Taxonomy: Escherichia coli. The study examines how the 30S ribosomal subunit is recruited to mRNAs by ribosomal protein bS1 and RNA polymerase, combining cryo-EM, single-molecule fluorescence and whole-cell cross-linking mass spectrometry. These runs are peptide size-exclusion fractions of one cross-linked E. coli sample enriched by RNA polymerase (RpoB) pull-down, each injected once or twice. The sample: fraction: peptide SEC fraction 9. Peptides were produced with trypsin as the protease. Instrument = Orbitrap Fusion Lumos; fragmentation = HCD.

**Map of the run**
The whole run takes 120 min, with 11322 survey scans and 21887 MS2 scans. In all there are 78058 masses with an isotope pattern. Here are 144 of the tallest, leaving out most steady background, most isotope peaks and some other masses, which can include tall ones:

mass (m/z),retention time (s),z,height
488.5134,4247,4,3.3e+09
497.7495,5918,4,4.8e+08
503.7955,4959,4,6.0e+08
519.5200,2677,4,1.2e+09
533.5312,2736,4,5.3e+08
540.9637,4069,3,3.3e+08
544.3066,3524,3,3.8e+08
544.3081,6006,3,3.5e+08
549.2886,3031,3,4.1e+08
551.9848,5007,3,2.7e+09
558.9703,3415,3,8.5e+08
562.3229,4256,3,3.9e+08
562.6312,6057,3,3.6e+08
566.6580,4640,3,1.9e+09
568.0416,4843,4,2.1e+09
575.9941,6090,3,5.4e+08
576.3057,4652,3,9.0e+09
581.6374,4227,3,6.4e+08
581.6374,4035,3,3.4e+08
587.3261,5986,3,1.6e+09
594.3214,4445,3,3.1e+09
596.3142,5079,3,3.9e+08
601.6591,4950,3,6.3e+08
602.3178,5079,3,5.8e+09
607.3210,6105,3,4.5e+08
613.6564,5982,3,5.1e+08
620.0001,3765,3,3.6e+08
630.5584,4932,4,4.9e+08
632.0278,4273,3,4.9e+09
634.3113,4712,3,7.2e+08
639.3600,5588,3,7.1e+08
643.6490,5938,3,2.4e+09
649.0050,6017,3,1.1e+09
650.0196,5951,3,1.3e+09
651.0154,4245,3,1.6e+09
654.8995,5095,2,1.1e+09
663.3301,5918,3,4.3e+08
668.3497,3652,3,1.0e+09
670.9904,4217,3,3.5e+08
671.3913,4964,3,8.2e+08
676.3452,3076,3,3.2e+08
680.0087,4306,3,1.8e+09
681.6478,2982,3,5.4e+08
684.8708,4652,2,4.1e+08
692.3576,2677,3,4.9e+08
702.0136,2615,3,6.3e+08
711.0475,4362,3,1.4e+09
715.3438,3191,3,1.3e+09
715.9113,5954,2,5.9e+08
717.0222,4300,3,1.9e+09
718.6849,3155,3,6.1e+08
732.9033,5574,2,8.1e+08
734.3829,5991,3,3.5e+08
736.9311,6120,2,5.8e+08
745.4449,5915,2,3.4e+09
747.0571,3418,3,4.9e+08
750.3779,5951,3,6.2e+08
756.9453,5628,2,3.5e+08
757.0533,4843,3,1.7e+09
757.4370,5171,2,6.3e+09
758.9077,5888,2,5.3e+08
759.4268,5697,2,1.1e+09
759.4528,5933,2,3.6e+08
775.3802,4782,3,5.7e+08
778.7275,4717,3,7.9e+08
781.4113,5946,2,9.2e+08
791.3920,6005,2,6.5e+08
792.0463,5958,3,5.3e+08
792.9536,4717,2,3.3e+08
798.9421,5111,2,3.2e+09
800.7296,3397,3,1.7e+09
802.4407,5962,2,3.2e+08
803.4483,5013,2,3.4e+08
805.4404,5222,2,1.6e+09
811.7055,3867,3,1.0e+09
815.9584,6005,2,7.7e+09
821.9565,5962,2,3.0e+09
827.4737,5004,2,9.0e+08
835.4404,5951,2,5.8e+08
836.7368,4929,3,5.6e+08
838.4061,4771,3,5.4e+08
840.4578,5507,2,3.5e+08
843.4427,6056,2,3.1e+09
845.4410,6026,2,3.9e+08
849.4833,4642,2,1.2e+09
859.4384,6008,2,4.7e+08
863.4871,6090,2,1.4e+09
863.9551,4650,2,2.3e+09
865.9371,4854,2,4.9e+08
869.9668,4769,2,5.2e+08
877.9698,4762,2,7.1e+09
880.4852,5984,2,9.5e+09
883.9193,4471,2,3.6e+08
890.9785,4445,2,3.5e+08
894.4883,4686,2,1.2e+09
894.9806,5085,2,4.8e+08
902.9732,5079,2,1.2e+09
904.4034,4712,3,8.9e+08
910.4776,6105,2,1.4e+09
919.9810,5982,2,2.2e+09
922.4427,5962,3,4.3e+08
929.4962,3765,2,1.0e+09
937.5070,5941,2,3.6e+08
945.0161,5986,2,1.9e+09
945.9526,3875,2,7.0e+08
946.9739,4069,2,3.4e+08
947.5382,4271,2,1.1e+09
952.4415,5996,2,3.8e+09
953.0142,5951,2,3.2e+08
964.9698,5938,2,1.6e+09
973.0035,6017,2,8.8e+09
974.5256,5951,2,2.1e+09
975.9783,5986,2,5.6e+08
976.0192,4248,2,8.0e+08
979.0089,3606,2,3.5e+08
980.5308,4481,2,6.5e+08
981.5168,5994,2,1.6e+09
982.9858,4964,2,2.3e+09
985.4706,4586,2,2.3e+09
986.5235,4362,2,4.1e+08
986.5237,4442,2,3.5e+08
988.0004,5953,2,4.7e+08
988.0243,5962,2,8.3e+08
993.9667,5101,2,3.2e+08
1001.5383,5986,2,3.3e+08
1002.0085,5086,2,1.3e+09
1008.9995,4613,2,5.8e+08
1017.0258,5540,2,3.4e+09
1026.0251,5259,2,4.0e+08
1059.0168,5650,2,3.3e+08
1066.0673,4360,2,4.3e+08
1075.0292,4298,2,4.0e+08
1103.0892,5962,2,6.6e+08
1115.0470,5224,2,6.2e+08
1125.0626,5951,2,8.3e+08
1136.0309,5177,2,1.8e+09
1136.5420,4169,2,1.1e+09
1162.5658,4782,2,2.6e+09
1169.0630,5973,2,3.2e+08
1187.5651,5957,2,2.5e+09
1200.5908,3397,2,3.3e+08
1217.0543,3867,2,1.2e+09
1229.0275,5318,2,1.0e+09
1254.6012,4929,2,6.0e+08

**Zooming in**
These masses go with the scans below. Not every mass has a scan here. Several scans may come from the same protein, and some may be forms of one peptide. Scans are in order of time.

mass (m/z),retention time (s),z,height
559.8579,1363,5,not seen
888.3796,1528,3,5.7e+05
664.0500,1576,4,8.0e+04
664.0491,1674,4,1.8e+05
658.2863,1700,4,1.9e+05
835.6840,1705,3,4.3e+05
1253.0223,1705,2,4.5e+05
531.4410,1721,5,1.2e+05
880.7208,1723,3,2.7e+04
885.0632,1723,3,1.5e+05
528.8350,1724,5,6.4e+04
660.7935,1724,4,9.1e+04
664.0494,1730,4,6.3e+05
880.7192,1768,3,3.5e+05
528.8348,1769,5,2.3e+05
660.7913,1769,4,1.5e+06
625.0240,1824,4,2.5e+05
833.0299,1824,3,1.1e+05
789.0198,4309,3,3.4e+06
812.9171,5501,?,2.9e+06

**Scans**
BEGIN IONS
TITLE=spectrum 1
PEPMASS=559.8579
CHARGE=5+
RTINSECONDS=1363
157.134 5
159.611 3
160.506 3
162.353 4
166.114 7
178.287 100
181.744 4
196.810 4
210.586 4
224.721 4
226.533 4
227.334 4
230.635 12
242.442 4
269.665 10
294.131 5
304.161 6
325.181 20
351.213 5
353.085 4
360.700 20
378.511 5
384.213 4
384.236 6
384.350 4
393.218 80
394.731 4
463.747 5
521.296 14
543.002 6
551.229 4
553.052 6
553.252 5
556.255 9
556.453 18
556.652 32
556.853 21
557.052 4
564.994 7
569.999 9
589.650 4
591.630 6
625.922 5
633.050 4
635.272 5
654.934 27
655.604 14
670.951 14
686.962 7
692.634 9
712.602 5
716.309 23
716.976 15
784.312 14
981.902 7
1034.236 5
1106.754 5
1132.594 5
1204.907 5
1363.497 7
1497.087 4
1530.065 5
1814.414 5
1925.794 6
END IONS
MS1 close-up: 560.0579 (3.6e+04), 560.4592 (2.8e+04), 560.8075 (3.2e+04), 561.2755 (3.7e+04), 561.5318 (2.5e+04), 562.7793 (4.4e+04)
Best candidate: RLNHQAISATHC[Carbamidomethyl]C[Carbamidomethyl]EC[Carbamidomethyl]GDPIDERR
Posterior probability: 0.90
From: Conjugal transfer protein TraR (AU473_22640, A0AAN1ALQ8)
Ion assignments: 393.218 [y6++]; 556.652 [precursor-NH3^5 isotope]; 654.934 [y16+++]; 716.309 [y18+++]; 556.853 [precursor-NH3^5 2nd isotope]; 360.700 [b6++]; 325.181 [b5++]; 556.453 [precursor-NH3^5]; 521.296 [b4+]; 670.951 [b17+++]; 230.635 [y3++]; 556.255 [precursor-H2O^5]; 692.634 [y17+++]; 981.902 [y16++]; 166.114 [y2++]; 384.236 [b3+]; 625.922 [y15+++]; 557.052 [precursor-NH3^5 3rd isotope]; 384.213 [y6-H2O++]

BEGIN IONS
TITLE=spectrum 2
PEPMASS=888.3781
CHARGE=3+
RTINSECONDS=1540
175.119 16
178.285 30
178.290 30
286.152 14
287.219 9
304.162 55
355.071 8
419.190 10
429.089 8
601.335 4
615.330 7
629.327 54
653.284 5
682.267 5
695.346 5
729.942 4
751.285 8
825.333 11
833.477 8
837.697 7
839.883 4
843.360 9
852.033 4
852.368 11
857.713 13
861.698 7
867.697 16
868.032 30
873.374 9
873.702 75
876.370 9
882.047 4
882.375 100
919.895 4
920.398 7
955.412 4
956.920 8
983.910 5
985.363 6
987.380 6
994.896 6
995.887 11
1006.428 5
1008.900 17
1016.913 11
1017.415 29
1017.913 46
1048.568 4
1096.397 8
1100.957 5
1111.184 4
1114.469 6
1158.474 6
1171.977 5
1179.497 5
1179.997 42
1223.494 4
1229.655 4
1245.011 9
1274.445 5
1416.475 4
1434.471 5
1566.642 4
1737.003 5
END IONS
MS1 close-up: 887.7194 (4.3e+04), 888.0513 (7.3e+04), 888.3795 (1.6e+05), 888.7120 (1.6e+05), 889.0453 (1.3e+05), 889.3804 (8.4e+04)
Best candidate: RLNHQAISATHC[Carbamidomethyl]C[Carbamidomethyl]EC[Carbamidomethyl]GDPIDER plus an aluminium ion in place of three protons (+23.958 Da), site not determined
Posterior probability: 0.40
From: Conjugal transfer protein TraR (AU473_22640, A0AAN1ALQ8), if the peptide is right
Ion assignments: 882.375 [precursor-H2O+++]; 304.162 [y2+]; 629.327 [y5+]; 1008.900 [b17-H2O++]; 175.119 [y1+]; 286.152 [y2-H2O+]; 825.333 [y7+]; 419.190 [y3+]; 1245.011 [b21++]; 751.285 [y6-NH3+]; 833.477 [b7+]; 1096.397 [y9-H2O+]; 615.330 [b11++]; 920.398 [b15++ isotope]; 985.363 [y8+]; 1274.445 [y10+]; 695.346 [b12++]; 1434.471 [y11+]; 1171.977 [b20-NH3++]; 919.895 [b15++]; 839.883 [b14++]; 1229.655 [b11+]

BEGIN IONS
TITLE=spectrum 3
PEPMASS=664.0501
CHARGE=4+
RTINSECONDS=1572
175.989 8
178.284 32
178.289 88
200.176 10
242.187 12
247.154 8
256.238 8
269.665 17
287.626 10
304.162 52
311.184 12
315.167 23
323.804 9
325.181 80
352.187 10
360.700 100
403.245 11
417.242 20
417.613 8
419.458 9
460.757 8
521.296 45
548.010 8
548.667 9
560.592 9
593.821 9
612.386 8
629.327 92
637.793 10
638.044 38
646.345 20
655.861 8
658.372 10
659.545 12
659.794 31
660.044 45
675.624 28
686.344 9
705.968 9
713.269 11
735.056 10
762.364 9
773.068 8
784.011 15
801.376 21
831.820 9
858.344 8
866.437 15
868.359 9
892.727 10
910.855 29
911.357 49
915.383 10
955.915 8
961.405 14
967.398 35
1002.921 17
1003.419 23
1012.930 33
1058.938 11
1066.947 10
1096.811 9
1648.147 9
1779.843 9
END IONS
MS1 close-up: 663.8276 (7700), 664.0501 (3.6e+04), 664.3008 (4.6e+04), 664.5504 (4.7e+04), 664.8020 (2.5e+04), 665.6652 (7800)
Best candidate: RLNHQAISATHC[Carbamidomethyl]C[Carbamidomethyl]E[Methyl]C[Carbamidomethyl]GDPIDER
Posterior probability: 0.40
From: Conjugal transfer protein TraR (AU473_22640, A0AAN1ALQ8), if the peptide is right
Ion assignments: 360.700 [b6++]; 629.327 [y5+]; 325.181 [b5++]; 304.162 [y2+]; 911.357 [y15++ isotope]; 660.044 [precursor-NH3++++ isotope]; 521.296 [b4+]; 967.398 [y16++]; 1012.930 [b17++]; 659.794 [precursor-NH3++++]; 910.855 [y15++]; 675.624 [b17+++]; 1003.419 [y17++ isotope]; 315.167 [y5++]; 801.376 [y7+]; 417.242 [b7++]; 1002.921 [y17++]; 784.011 [b20+++]; 961.405 [y8+]; 659.545 [precursor-H2O++++]; 1066.947 [y18++]; 352.187 [b6-NH3++]; 686.344 [b12-H2O++]; 831.820 [y13++]; 460.757 [b8++]

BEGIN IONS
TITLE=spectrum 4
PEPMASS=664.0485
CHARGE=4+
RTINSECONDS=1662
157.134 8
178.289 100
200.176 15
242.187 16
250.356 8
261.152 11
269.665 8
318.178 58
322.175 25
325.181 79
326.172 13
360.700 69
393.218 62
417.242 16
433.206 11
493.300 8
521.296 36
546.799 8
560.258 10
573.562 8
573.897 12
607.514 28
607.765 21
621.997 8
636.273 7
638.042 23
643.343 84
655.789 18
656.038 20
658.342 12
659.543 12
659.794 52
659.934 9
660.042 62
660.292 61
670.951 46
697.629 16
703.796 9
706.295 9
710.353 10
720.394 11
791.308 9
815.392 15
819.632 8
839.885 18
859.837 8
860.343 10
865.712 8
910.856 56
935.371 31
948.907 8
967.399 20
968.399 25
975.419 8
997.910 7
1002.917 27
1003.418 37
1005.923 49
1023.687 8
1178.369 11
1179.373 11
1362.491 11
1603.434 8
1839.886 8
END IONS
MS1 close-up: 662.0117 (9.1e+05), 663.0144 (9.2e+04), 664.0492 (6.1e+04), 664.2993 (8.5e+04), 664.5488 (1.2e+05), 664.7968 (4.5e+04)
Best candidate: RLNHQAISATHC[Carbamidomethyl]C[Carbamidomethyl]EC[Carbamidomethyl]GDPIDE[Methyl]R
Posterior probability: 0.35
From: Conjugal transfer protein TraR (AU473_22640, A0AAN1ALQ8), if the peptide is right
Ion assignments: 643.343 [y5+]; 325.181 [b5++]; 360.700 [b6++]; 660.042 [precursor-NH3++++ isotope]; 660.292 [precursor-NH3++++ 2nd isotope]; 318.178 [y2+]; 910.856 [y15++]; 659.794 [precursor-NH3++++]; 1005.923 [b17++]; 670.951 [b17+++]; 1003.418 [y17++ isotope]; 521.296 [b4+]; 1002.917 [y17++]; 322.175 [y5++]; 967.399 [y16++]; 839.885 [b14++]; 417.242 [b7++]; 815.392 [y7+]; 326.172 [internal-DPI]; 659.543 [precursor-H2O++++]; 433.206 [y3+]; 261.152 [b4++]; 720.394 [b6+]; 560.258 [b14+++]; 493.300 [a4+]; 975.419 [y8+]; 546.799 [b10++]

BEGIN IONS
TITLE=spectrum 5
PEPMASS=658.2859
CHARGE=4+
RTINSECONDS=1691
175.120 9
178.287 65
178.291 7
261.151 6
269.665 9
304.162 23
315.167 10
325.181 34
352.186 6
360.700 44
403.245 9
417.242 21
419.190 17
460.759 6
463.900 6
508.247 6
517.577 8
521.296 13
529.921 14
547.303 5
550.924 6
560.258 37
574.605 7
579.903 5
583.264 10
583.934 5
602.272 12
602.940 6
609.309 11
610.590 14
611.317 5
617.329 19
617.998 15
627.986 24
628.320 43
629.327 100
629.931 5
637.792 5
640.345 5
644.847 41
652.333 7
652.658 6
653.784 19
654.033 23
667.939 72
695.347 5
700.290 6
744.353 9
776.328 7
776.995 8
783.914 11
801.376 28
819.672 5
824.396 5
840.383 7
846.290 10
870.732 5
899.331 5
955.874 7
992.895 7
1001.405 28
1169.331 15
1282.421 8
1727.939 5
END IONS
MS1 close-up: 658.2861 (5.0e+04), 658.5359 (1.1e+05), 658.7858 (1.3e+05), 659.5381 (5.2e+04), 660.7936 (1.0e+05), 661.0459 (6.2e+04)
Against scan 1, the neutral mass is about 165.14 Da lighter. The peaks in common include that scan's b4+, b5++ and b6++. Moved by the same mass, divided by the ion's charge: scan 1's y16++ to 899.331 (y15++ here).
Best candidate: RLNHQAISATHC[Carbamidomethyl]C[Trioxidation]EC[Carbamidomethyl]GDPIDER
Posterior probability: 0.85
From: Conjugal transfer protein TraR (AU473_22640, A0AAN1ALQ8)
Ion assignments: 629.327 [y5+]; 667.939 [b17+++]; 360.700 [b6++]; 325.181 [b5++]; 801.376 [y7+]; 1001.405 [b17++]; 304.162 [y2+]; 654.033 [precursor-NH3++++]; 417.242 [b7++]; 653.784 [precursor-H2O++++]; 419.190 [y3+]; 610.590 [b15+++]; 521.296 [b4+]; 315.167 [y5++]; 744.353 [y6+]; 175.120 [y1+]; 776.328 [b20+++]; 955.874 [y16++]; 992.895 [b17-NH3++]; 700.290 [b18+++]; 352.186 [b6-NH3++]; 460.759 [b8++]; 261.151 [b4++]; 463.900 [b12+++]; 899.331 [y15++]; 695.347 [b12++]; 611.317 [y5-H2O+]

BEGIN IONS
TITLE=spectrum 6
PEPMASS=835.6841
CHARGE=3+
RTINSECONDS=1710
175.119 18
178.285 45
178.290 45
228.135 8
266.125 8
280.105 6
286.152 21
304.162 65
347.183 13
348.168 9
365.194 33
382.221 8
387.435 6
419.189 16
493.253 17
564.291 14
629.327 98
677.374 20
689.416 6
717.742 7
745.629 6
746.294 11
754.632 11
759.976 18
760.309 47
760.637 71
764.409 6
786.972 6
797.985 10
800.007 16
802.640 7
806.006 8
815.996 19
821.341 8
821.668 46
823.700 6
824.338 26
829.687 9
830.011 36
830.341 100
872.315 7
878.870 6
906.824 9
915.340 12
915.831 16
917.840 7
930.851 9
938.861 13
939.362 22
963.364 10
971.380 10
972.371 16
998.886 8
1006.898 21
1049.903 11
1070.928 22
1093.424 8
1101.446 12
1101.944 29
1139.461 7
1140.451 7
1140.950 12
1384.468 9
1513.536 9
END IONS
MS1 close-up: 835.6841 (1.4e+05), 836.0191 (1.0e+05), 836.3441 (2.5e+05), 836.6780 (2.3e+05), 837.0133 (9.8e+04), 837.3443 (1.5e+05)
Against scan 5, the neutral mass is about 125.08 Da lighter. Shared peaks include that scan's y1+, y2+, y3+ and y5+. Shifted by that mass, divided by the ion's charge: scan 5's b17++ to 938.861 (b16++ here).
Best candidate: LNHQAISATHC[Carbamidomethyl]C[Carbamidomethyl]EC[Carbamidomethyl]GDPIDER plus a sodium ion in place of a proton (+21.982 Da), site not determined
Posterior probability: 0.90
From: Conjugal transfer protein TraR (AU473_22640, A0AAN1ALQ8)
Ion assignments: 830.341 [precursor-NH3+++ isotope]; 629.327 [y5+]; 760.637 [y19+++ 2nd isotope]; 304.162 [y2+]; 760.309 [y19+++ isotope]; 830.011 [precursor-NH3+++]; 365.194 [b3+]; 1101.944 [b19++ isotope]; 939.362 [b16++ isotope]; 1070.928 [y18++]; 1006.898 [y17++]; 286.152 [y2-H2O+]; 677.374 [b6+]; 175.119 [y1+]; 759.976 [y19+++]; 493.253 [b4+]; 419.189 [y3+]; 564.291 [b5+]; 347.183 [b3-H2O+]; 938.861 [b16++]; 1101.446 [b19++]; 971.380 [y16++]; 797.985 [y20+++]; 348.168 [b3-NH3+]; 829.687 [precursor-H2O+++]; 228.135 [b2+]; 1139.461 [y19++]; 764.409 [b7+]

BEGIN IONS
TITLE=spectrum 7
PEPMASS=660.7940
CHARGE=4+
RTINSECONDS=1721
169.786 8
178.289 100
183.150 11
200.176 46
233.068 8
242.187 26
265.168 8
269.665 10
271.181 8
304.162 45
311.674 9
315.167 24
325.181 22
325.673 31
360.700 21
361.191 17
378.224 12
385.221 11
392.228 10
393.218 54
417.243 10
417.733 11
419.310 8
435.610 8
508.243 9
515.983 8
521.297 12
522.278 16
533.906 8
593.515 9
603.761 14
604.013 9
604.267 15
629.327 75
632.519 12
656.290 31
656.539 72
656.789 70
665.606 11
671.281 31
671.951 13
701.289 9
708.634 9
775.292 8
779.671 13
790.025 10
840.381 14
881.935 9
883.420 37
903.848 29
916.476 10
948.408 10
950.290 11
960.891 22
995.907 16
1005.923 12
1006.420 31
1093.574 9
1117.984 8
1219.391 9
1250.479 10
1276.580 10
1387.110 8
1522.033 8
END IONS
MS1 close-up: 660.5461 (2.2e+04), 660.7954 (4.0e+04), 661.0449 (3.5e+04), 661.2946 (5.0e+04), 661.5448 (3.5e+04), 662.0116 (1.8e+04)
Relative to scan 5, the neutral mass is about 10.03 Da heavier. Recurring here: that scan's y2+, y5+ and y5++. Moved by the same mass, divided by the ion's charge: scan 5's b17++ to 1006.420, b17+++ to 671.281, b20+++ to 779.671.
Best candidate: RLN[Deamidated]HQAISATHC[Carbamidomethyl]C[Carbamidomethyl]EC[Carbamidomethyl]GDPIDER
Posterior probability: 0.90
From: Conjugal transfer protein TraR (AU473_22640, A0AAN1ALQ8)
Ion assignments: 629.327 [y5+]; 656.539 [precursor-NH3++++]; 656.789 [precursor-NH3++++ isotope]; 304.162 [y2+]; 656.290 [precursor-H2O++++]; 325.673 [b5++]; 1006.420 [b17++]; 671.281 [b17+++]; 903.848 [y15++]; 315.167 [y5++]; 361.191 [b6++]; 522.278 [b4+]; 995.907 [y17++]; 840.381 [b14++]; 779.671 [b20+++]; 417.733 [b7++]; 385.221 [b3+]; 1250.479 [y10+]; 1093.574 [b10+]

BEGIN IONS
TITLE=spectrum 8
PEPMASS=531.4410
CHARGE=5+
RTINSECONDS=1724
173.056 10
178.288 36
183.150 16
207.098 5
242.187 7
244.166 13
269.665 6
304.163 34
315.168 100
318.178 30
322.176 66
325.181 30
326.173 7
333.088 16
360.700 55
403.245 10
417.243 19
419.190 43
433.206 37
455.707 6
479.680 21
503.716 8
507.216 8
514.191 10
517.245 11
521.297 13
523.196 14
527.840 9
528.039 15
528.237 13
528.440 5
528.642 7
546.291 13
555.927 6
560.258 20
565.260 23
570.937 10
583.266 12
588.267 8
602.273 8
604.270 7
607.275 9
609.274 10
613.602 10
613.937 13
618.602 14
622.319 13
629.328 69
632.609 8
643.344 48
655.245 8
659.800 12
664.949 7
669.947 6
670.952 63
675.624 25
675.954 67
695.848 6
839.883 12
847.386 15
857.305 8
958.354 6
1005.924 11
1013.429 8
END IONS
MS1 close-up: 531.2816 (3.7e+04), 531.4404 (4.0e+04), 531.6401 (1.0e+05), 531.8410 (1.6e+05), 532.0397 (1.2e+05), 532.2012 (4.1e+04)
Best candidate: not identified

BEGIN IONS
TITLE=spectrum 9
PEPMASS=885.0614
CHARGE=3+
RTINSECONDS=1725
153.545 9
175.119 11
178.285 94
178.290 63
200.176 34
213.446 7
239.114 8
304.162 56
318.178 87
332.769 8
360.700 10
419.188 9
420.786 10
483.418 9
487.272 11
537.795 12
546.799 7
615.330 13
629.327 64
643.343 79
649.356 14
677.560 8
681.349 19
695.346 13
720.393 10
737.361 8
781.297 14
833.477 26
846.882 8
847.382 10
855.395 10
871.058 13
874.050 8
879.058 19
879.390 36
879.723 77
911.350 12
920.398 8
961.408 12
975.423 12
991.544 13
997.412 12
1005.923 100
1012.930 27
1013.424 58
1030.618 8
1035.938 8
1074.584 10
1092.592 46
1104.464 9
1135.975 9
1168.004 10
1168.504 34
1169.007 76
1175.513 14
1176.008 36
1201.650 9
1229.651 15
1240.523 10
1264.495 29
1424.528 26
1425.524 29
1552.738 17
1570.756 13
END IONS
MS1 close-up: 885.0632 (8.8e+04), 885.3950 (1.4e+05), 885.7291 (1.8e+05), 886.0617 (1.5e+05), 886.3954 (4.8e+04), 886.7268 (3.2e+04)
Against scan 7, this peptide measures about 13.02 Da heavier. Shared peaks include scan 7's y2+ and y5+. Moved by the same mass, divided by the ion's charge: scan 7's b17++ to 1012.930.
Best candidate: RLNHQAISATHC[Carbamidomethyl]C[Carbamidomethyl]E[Methyl]C[Carbamidomethyl]GDPIDER
Posterior probability: 0.80
From: Conjugal transfer protein TraR (AU473_22640, A0AAN1ALQ8), if the peptide is right
Ion assignments: 879.723 [precursor-NH3+++ isotope]; 629.327 [y5+]; 1013.424 [b17++ isotope]; 304.162 [y2+]; 1092.592 [b10+]; 879.390 [precursor-NH3+++]; 1176.008 [b20++ isotope]; 1264.495 [y10+]; 1425.524 [y11+ isotope]; 1012.930 [b17++]; 833.477 [b7+]; 1424.528 [y11+]; 879.058 [precursor-H2O+++]; 1229.651 [b11+]; 1175.513 [b20++]; 649.356 [b5+]; 781.297 [y12++]; 615.330 [b11++]; 695.346 [b12++]; 991.544 [b9+]; 961.408 [y8+]; 537.795 [b10-H2O++]; 175.119 [y1+]; 487.272 [b9-H2O++]; 360.700 [b6++]; 720.393 [b6+]; 1240.523 [y21-NH3++]; 1074.584 [b10-H2O+]; 419.188 [y3+]; 1201.650 [a11+]; 1104.464 [y9+]; 546.799 [b10++]

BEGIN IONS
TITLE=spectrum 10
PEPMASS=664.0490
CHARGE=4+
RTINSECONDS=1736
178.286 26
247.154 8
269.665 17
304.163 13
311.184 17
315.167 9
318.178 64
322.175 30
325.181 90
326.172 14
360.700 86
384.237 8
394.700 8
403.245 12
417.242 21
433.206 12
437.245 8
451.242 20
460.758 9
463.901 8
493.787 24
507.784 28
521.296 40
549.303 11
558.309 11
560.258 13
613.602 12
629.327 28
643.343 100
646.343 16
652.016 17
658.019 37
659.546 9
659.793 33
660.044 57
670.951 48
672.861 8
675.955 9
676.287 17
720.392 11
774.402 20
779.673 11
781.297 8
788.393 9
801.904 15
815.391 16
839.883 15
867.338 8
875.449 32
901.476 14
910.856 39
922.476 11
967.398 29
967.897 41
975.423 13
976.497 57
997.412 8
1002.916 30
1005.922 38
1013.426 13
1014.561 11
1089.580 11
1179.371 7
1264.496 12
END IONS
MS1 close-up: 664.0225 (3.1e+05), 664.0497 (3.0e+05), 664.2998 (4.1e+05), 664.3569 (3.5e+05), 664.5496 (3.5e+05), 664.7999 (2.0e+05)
Against scan 5, this peptide measures about 23.05 Da heavier. Recurring here: that scan's b4+, b5++, b6++, b7++, b8++ and b12+++. Moved by the same mass, divided by the ion's charge: that scan's y15++ to 910.856, y16++ to 967.398.
Best candidate: RLNHQAISATHC[Carbamidomethyl]C[Carbamidomethyl]EC[Carbamidomethyl]GDPIDE[Methyl]R
Posterior probability: 0.75
Runners-up: RLNHQAISATHC[Carbamidomethyl]C[Carbamidomethyl]EC[Carbamidomethyl]GDPID[Methyl]ER, probability 0.10
The site of the modification is ambiguous.
From: Conjugal transfer protein TraR (AU473_22640, A0AAN1ALQ8)
Ion assignments (best match): 643.343 [y5+]; 325.181 [b5++]; 360.700 [b6++]; 318.178 [y2+]; 660.044 [precursor-NH3++++ isotope]; 670.951 [b17+++]; 967.897 [y16++ isotope]; 521.296 [b4+]; 910.856 [y15++]; 1005.922 [b17++]; 659.793 [precursor-NH3++++]; 322.175 [y5++]; 1002.916 [y17++]; 967.398 [y16++]; 417.242 [b7++]; 815.391 [y7+]; 839.883 [b14++]; 326.172 [internal-DPI]; 975.423 [y8+]; 560.258 [b14+++]; 613.602 [b15+++]; 1264.496 [y10+]; 433.206 [y3+]; 720.392 [b6+]; 659.546 [precursor-H2O++++]; 460.758 [b8++]; 997.412 [b17-NH3++]; 867.338 [y14++]; 384.237 [b3+]; 463.901 [b12+++]; 781.297 [y12++]

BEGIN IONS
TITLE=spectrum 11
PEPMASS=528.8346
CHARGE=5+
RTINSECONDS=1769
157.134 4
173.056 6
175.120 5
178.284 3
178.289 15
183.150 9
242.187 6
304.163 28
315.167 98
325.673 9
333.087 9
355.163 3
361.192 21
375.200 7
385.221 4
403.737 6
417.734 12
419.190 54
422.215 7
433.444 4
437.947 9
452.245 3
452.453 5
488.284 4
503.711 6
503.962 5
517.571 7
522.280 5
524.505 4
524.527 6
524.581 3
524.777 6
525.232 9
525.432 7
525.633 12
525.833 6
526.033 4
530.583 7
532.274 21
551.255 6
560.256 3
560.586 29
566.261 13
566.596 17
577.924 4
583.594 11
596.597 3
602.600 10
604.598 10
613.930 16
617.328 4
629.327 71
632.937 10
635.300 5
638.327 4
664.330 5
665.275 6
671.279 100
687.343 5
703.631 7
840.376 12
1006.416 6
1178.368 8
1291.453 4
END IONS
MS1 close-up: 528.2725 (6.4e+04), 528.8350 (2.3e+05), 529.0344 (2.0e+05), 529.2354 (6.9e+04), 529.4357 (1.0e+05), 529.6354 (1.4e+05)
The same neutral mass as scan 7, at another charge. Recurring here: that scan's b6++, b7++, b14++, b17++, b17+++, y2+, y5+ and y5++.
Best candidate: RLN[Deamidated]HQAISATHC[Carbamidomethyl]C[Carbamidomethyl]EC[Carbamidomethyl]GDPIDER
Posterior probability: 0.95
From: Conjugal transfer protein TraR (AU473_22640, A0AAN1ALQ8)
Ion assignments: 671.279 [b17+++]; 315.167 [y5++]; 629.327 [y5+]; 419.190 [y3+]; 560.586 [b14+++]; 304.163 [y2+]; 532.274 [y4+]; 361.192 [b6++]; 613.930 [b15+++]; 417.734 [b7++]; 840.376 [b14++]; 525.633 [precursor-NH3^5 isotope]; 632.937 [b16+++]; 525.232 [precursor-H2O^5]; 325.673 [b5++]; 333.087 [internal-C[Carbamidomethyl]GD]; 517.571 [b13+++]; 525.432 [precursor-NH3^5]; 703.631 [b18+++]; 1006.416 [b17++]; 525.833 [precursor-NH3^5 2nd isotope]; 173.056 [internal-GD]; 175.120 [y1+]; 522.280 [b4+]; 526.033 [precursor-NH3^5 3rd isotope]; 385.221 [b3+]; 452.245 [b8-H2O++]

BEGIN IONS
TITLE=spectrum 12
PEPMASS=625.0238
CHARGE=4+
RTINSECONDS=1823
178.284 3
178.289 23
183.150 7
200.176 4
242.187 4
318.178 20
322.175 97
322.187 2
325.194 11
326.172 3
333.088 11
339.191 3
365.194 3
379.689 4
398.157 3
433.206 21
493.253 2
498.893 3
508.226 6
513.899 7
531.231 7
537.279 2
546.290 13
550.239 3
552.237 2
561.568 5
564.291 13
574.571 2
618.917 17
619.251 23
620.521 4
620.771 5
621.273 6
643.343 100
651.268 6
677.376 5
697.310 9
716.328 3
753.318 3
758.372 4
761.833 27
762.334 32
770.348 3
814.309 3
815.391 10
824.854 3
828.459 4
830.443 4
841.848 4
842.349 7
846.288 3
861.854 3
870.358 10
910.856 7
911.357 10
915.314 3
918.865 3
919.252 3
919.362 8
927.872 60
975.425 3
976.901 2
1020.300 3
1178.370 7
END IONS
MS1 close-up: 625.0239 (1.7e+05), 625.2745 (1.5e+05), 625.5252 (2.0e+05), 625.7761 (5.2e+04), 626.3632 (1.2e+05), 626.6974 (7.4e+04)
Compared with scan 6, this peptide measures about 7.96 Da lighter. Recurring here: scan 6's b3+, b4+, b5+ and b6+.
Best candidate: LNHQAISATHC[Carbamidomethyl]C[Carbamidomethyl]EC[Carbamidomethyl]GDPIDE[Methyl]R
Posterior probability: 0.85
From: Conjugal transfer protein TraR (AU473_22640, A0AAN1ALQ8)
Ion assignments: 643.343 [y5+]; 322.175 [y5++]; 927.872 [b16++]; 762.334 [b13++ isotope]; 761.833 [b13++]; 619.251 [b16+++ isotope]; 433.206 [y3+]; 318.178 [y2+]; 618.917 [b16+++]; 564.291 [b5+]; 546.290 [y4+]; 333.088 [internal-C[Carbamidomethyl]GD]; 911.357 [y15++ isotope]; 870.358 [b15++]; 815.391 [y7+]; 697.310 [b12++]; 919.362 [b16-NH3++]; 842.349 [b14++ isotope]; 910.856 [y15++]; 651.268 [b17+++]; 508.226 [b13+++]; 620.771 [precursor-NH3++++]; 677.376 [b6+]; 561.568 [b14+++]; 620.521 [precursor-H2O++++]; 758.372 [y6+]; 841.848 [b14++]; 379.689 [y6++]; 365.194 [b3+]; 326.172 [internal-DPI]; 339.191 [b6++]; 918.865 [b16-H2O++]; 753.318 [b13-NH3++]; 975.425 [y8+]; 537.279 [b10++]; 493.253 [b4+]

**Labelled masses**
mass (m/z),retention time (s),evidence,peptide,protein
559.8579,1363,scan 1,RLNHQAISATHC[Carbamidomethyl]C[Carbamidomethyl]EC[Carbamidomethyl]GDPIDERR,Conjugal transfer protein TraR (A0AAN1ALQ8)
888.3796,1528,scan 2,"RLNHQAISATHC[Carbamidomethyl]C[Carbamidomethyl]EC[Carbamidomethyl]GDPIDER plus an aluminium ion in place of three protons (+23.958 Da), site not determined (only a guess)","Conjugal transfer protein TraR (A0AAN1ALQ8), if the peptide is right"
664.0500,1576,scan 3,RLNHQAISATHC[Carbamidomethyl]C[Carbamidomethyl]E[Methyl]C[Carbamidomethyl]GDPIDER (only a guess),"Conjugal transfer protein TraR (A0AAN1ALQ8), if the peptide is right"
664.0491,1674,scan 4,RLNHQAISATHC[Carbamidomethyl]C[Carbamidomethyl]EC[Carbamidomethyl]GDPIDE[Methyl]R (only a guess),"Conjugal transfer protein TraR (A0AAN1ALQ8), if the peptide is right"
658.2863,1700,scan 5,RLNHQAISATHC[Carbamidomethyl]C[Trioxidation]EC[Carbamidomethyl]GDPIDER,Conjugal transfer protein TraR (A0AAN1ALQ8)
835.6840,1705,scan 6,LNHQAISATHC[Carbamidomethyl]C[Carbamidomethyl]EC[Carbamidomethyl]GDPIDER with a sodium ion in place of a proton (+21.982 Da) (unlocalised),Conjugal transfer protein TraR (A0AAN1ALQ8)
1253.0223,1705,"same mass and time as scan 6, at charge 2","LNHQAISATHC[Carbamidomethyl]C[Carbamidomethyl]EC[Carbamidomethyl]GDPIDER and a sodium ion in place of a proton (+21.982 Da), position not fixed by the fragments",Conjugal transfer protein TraR (A0AAN1ALQ8)
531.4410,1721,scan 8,no label,-
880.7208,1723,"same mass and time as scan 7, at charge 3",RLN[Deamidated]HQAISATHC[Carbamidomethyl]C[Carbamidomethyl]EC[Carbamidomethyl]GDPIDER,Conjugal transfer protein TraR (A0AAN1ALQ8)
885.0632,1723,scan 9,RLNHQAISATHC[Carbamidomethyl]C[Carbamidomethyl]E[Methyl]C[Carbamidomethyl]GDPIDER (uncertain),"Conjugal transfer protein TraR (A0AAN1ALQ8), if the peptide is right"
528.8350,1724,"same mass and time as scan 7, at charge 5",RLN[Deamidated]HQAISATHC[Carbamidomethyl]C[Carbamidomethyl]EC[Carbamidomethyl]GDPIDER,Conjugal transfer protein TraR (A0AAN1ALQ8)
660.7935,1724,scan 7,RLN[Deamidated]HQAISATHC[Carbamidomethyl]C[Carbamidomethyl]EC[Carbamidomethyl]GDPIDER,Conjugal transfer protein TraR (A0AAN1ALQ8)
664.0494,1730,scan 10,RLNHQAISATHC[Carbamidomethyl]C[Carbamidomethyl]EC[Carbamidomethyl]GDPIDE[Methyl]R (site uncertain),Conjugal transfer protein TraR (A0AAN1ALQ8)
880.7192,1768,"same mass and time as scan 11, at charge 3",RLN[Deamidated]HQAISATHC[Carbamidomethyl]C[Carbamidomethyl]EC[Carbamidomethyl]GDPIDER,Conjugal transfer protein TraR (A0AAN1ALQ8)
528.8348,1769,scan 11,RLN[Deamidated]HQAISATHC[Carbamidomethyl]C[Carbamidomethyl]EC[Carbamidomethyl]GDPIDER,Conjugal transfer protein TraR (A0AAN1ALQ8)
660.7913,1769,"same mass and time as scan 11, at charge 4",RLN[Deamidated]HQAISATHC[Carbamidomethyl]C[Carbamidomethyl]EC[Carbamidomethyl]GDPIDER,Conjugal transfer protein TraR (A0AAN1ALQ8)
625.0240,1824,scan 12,LNHQAISATHC[Carbamidomethyl]C[Carbamidomethyl]EC[Carbamidomethyl]GDPIDE[Methyl]R,Conjugal transfer protein TraR (A0AAN1ALQ8)
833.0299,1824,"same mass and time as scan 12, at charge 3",LNHQAISATHC[Carbamidomethyl]C[Carbamidomethyl]EC[Carbamidomethyl]GDPIDE[Methyl]R,Conjugal transfer protein TraR (A0AAN1ALQ8)
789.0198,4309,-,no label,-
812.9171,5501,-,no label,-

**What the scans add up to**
- Scans 1, 5, 6, 7, 10, 11 and 12: 3 peptides of Conjugal transfer protein TraR (AU473_22640, A0AAN1ALQ8). These scans cover residues 24-46 of its 73 residues. Scans 2, 3, 4 and 9 may belong here too.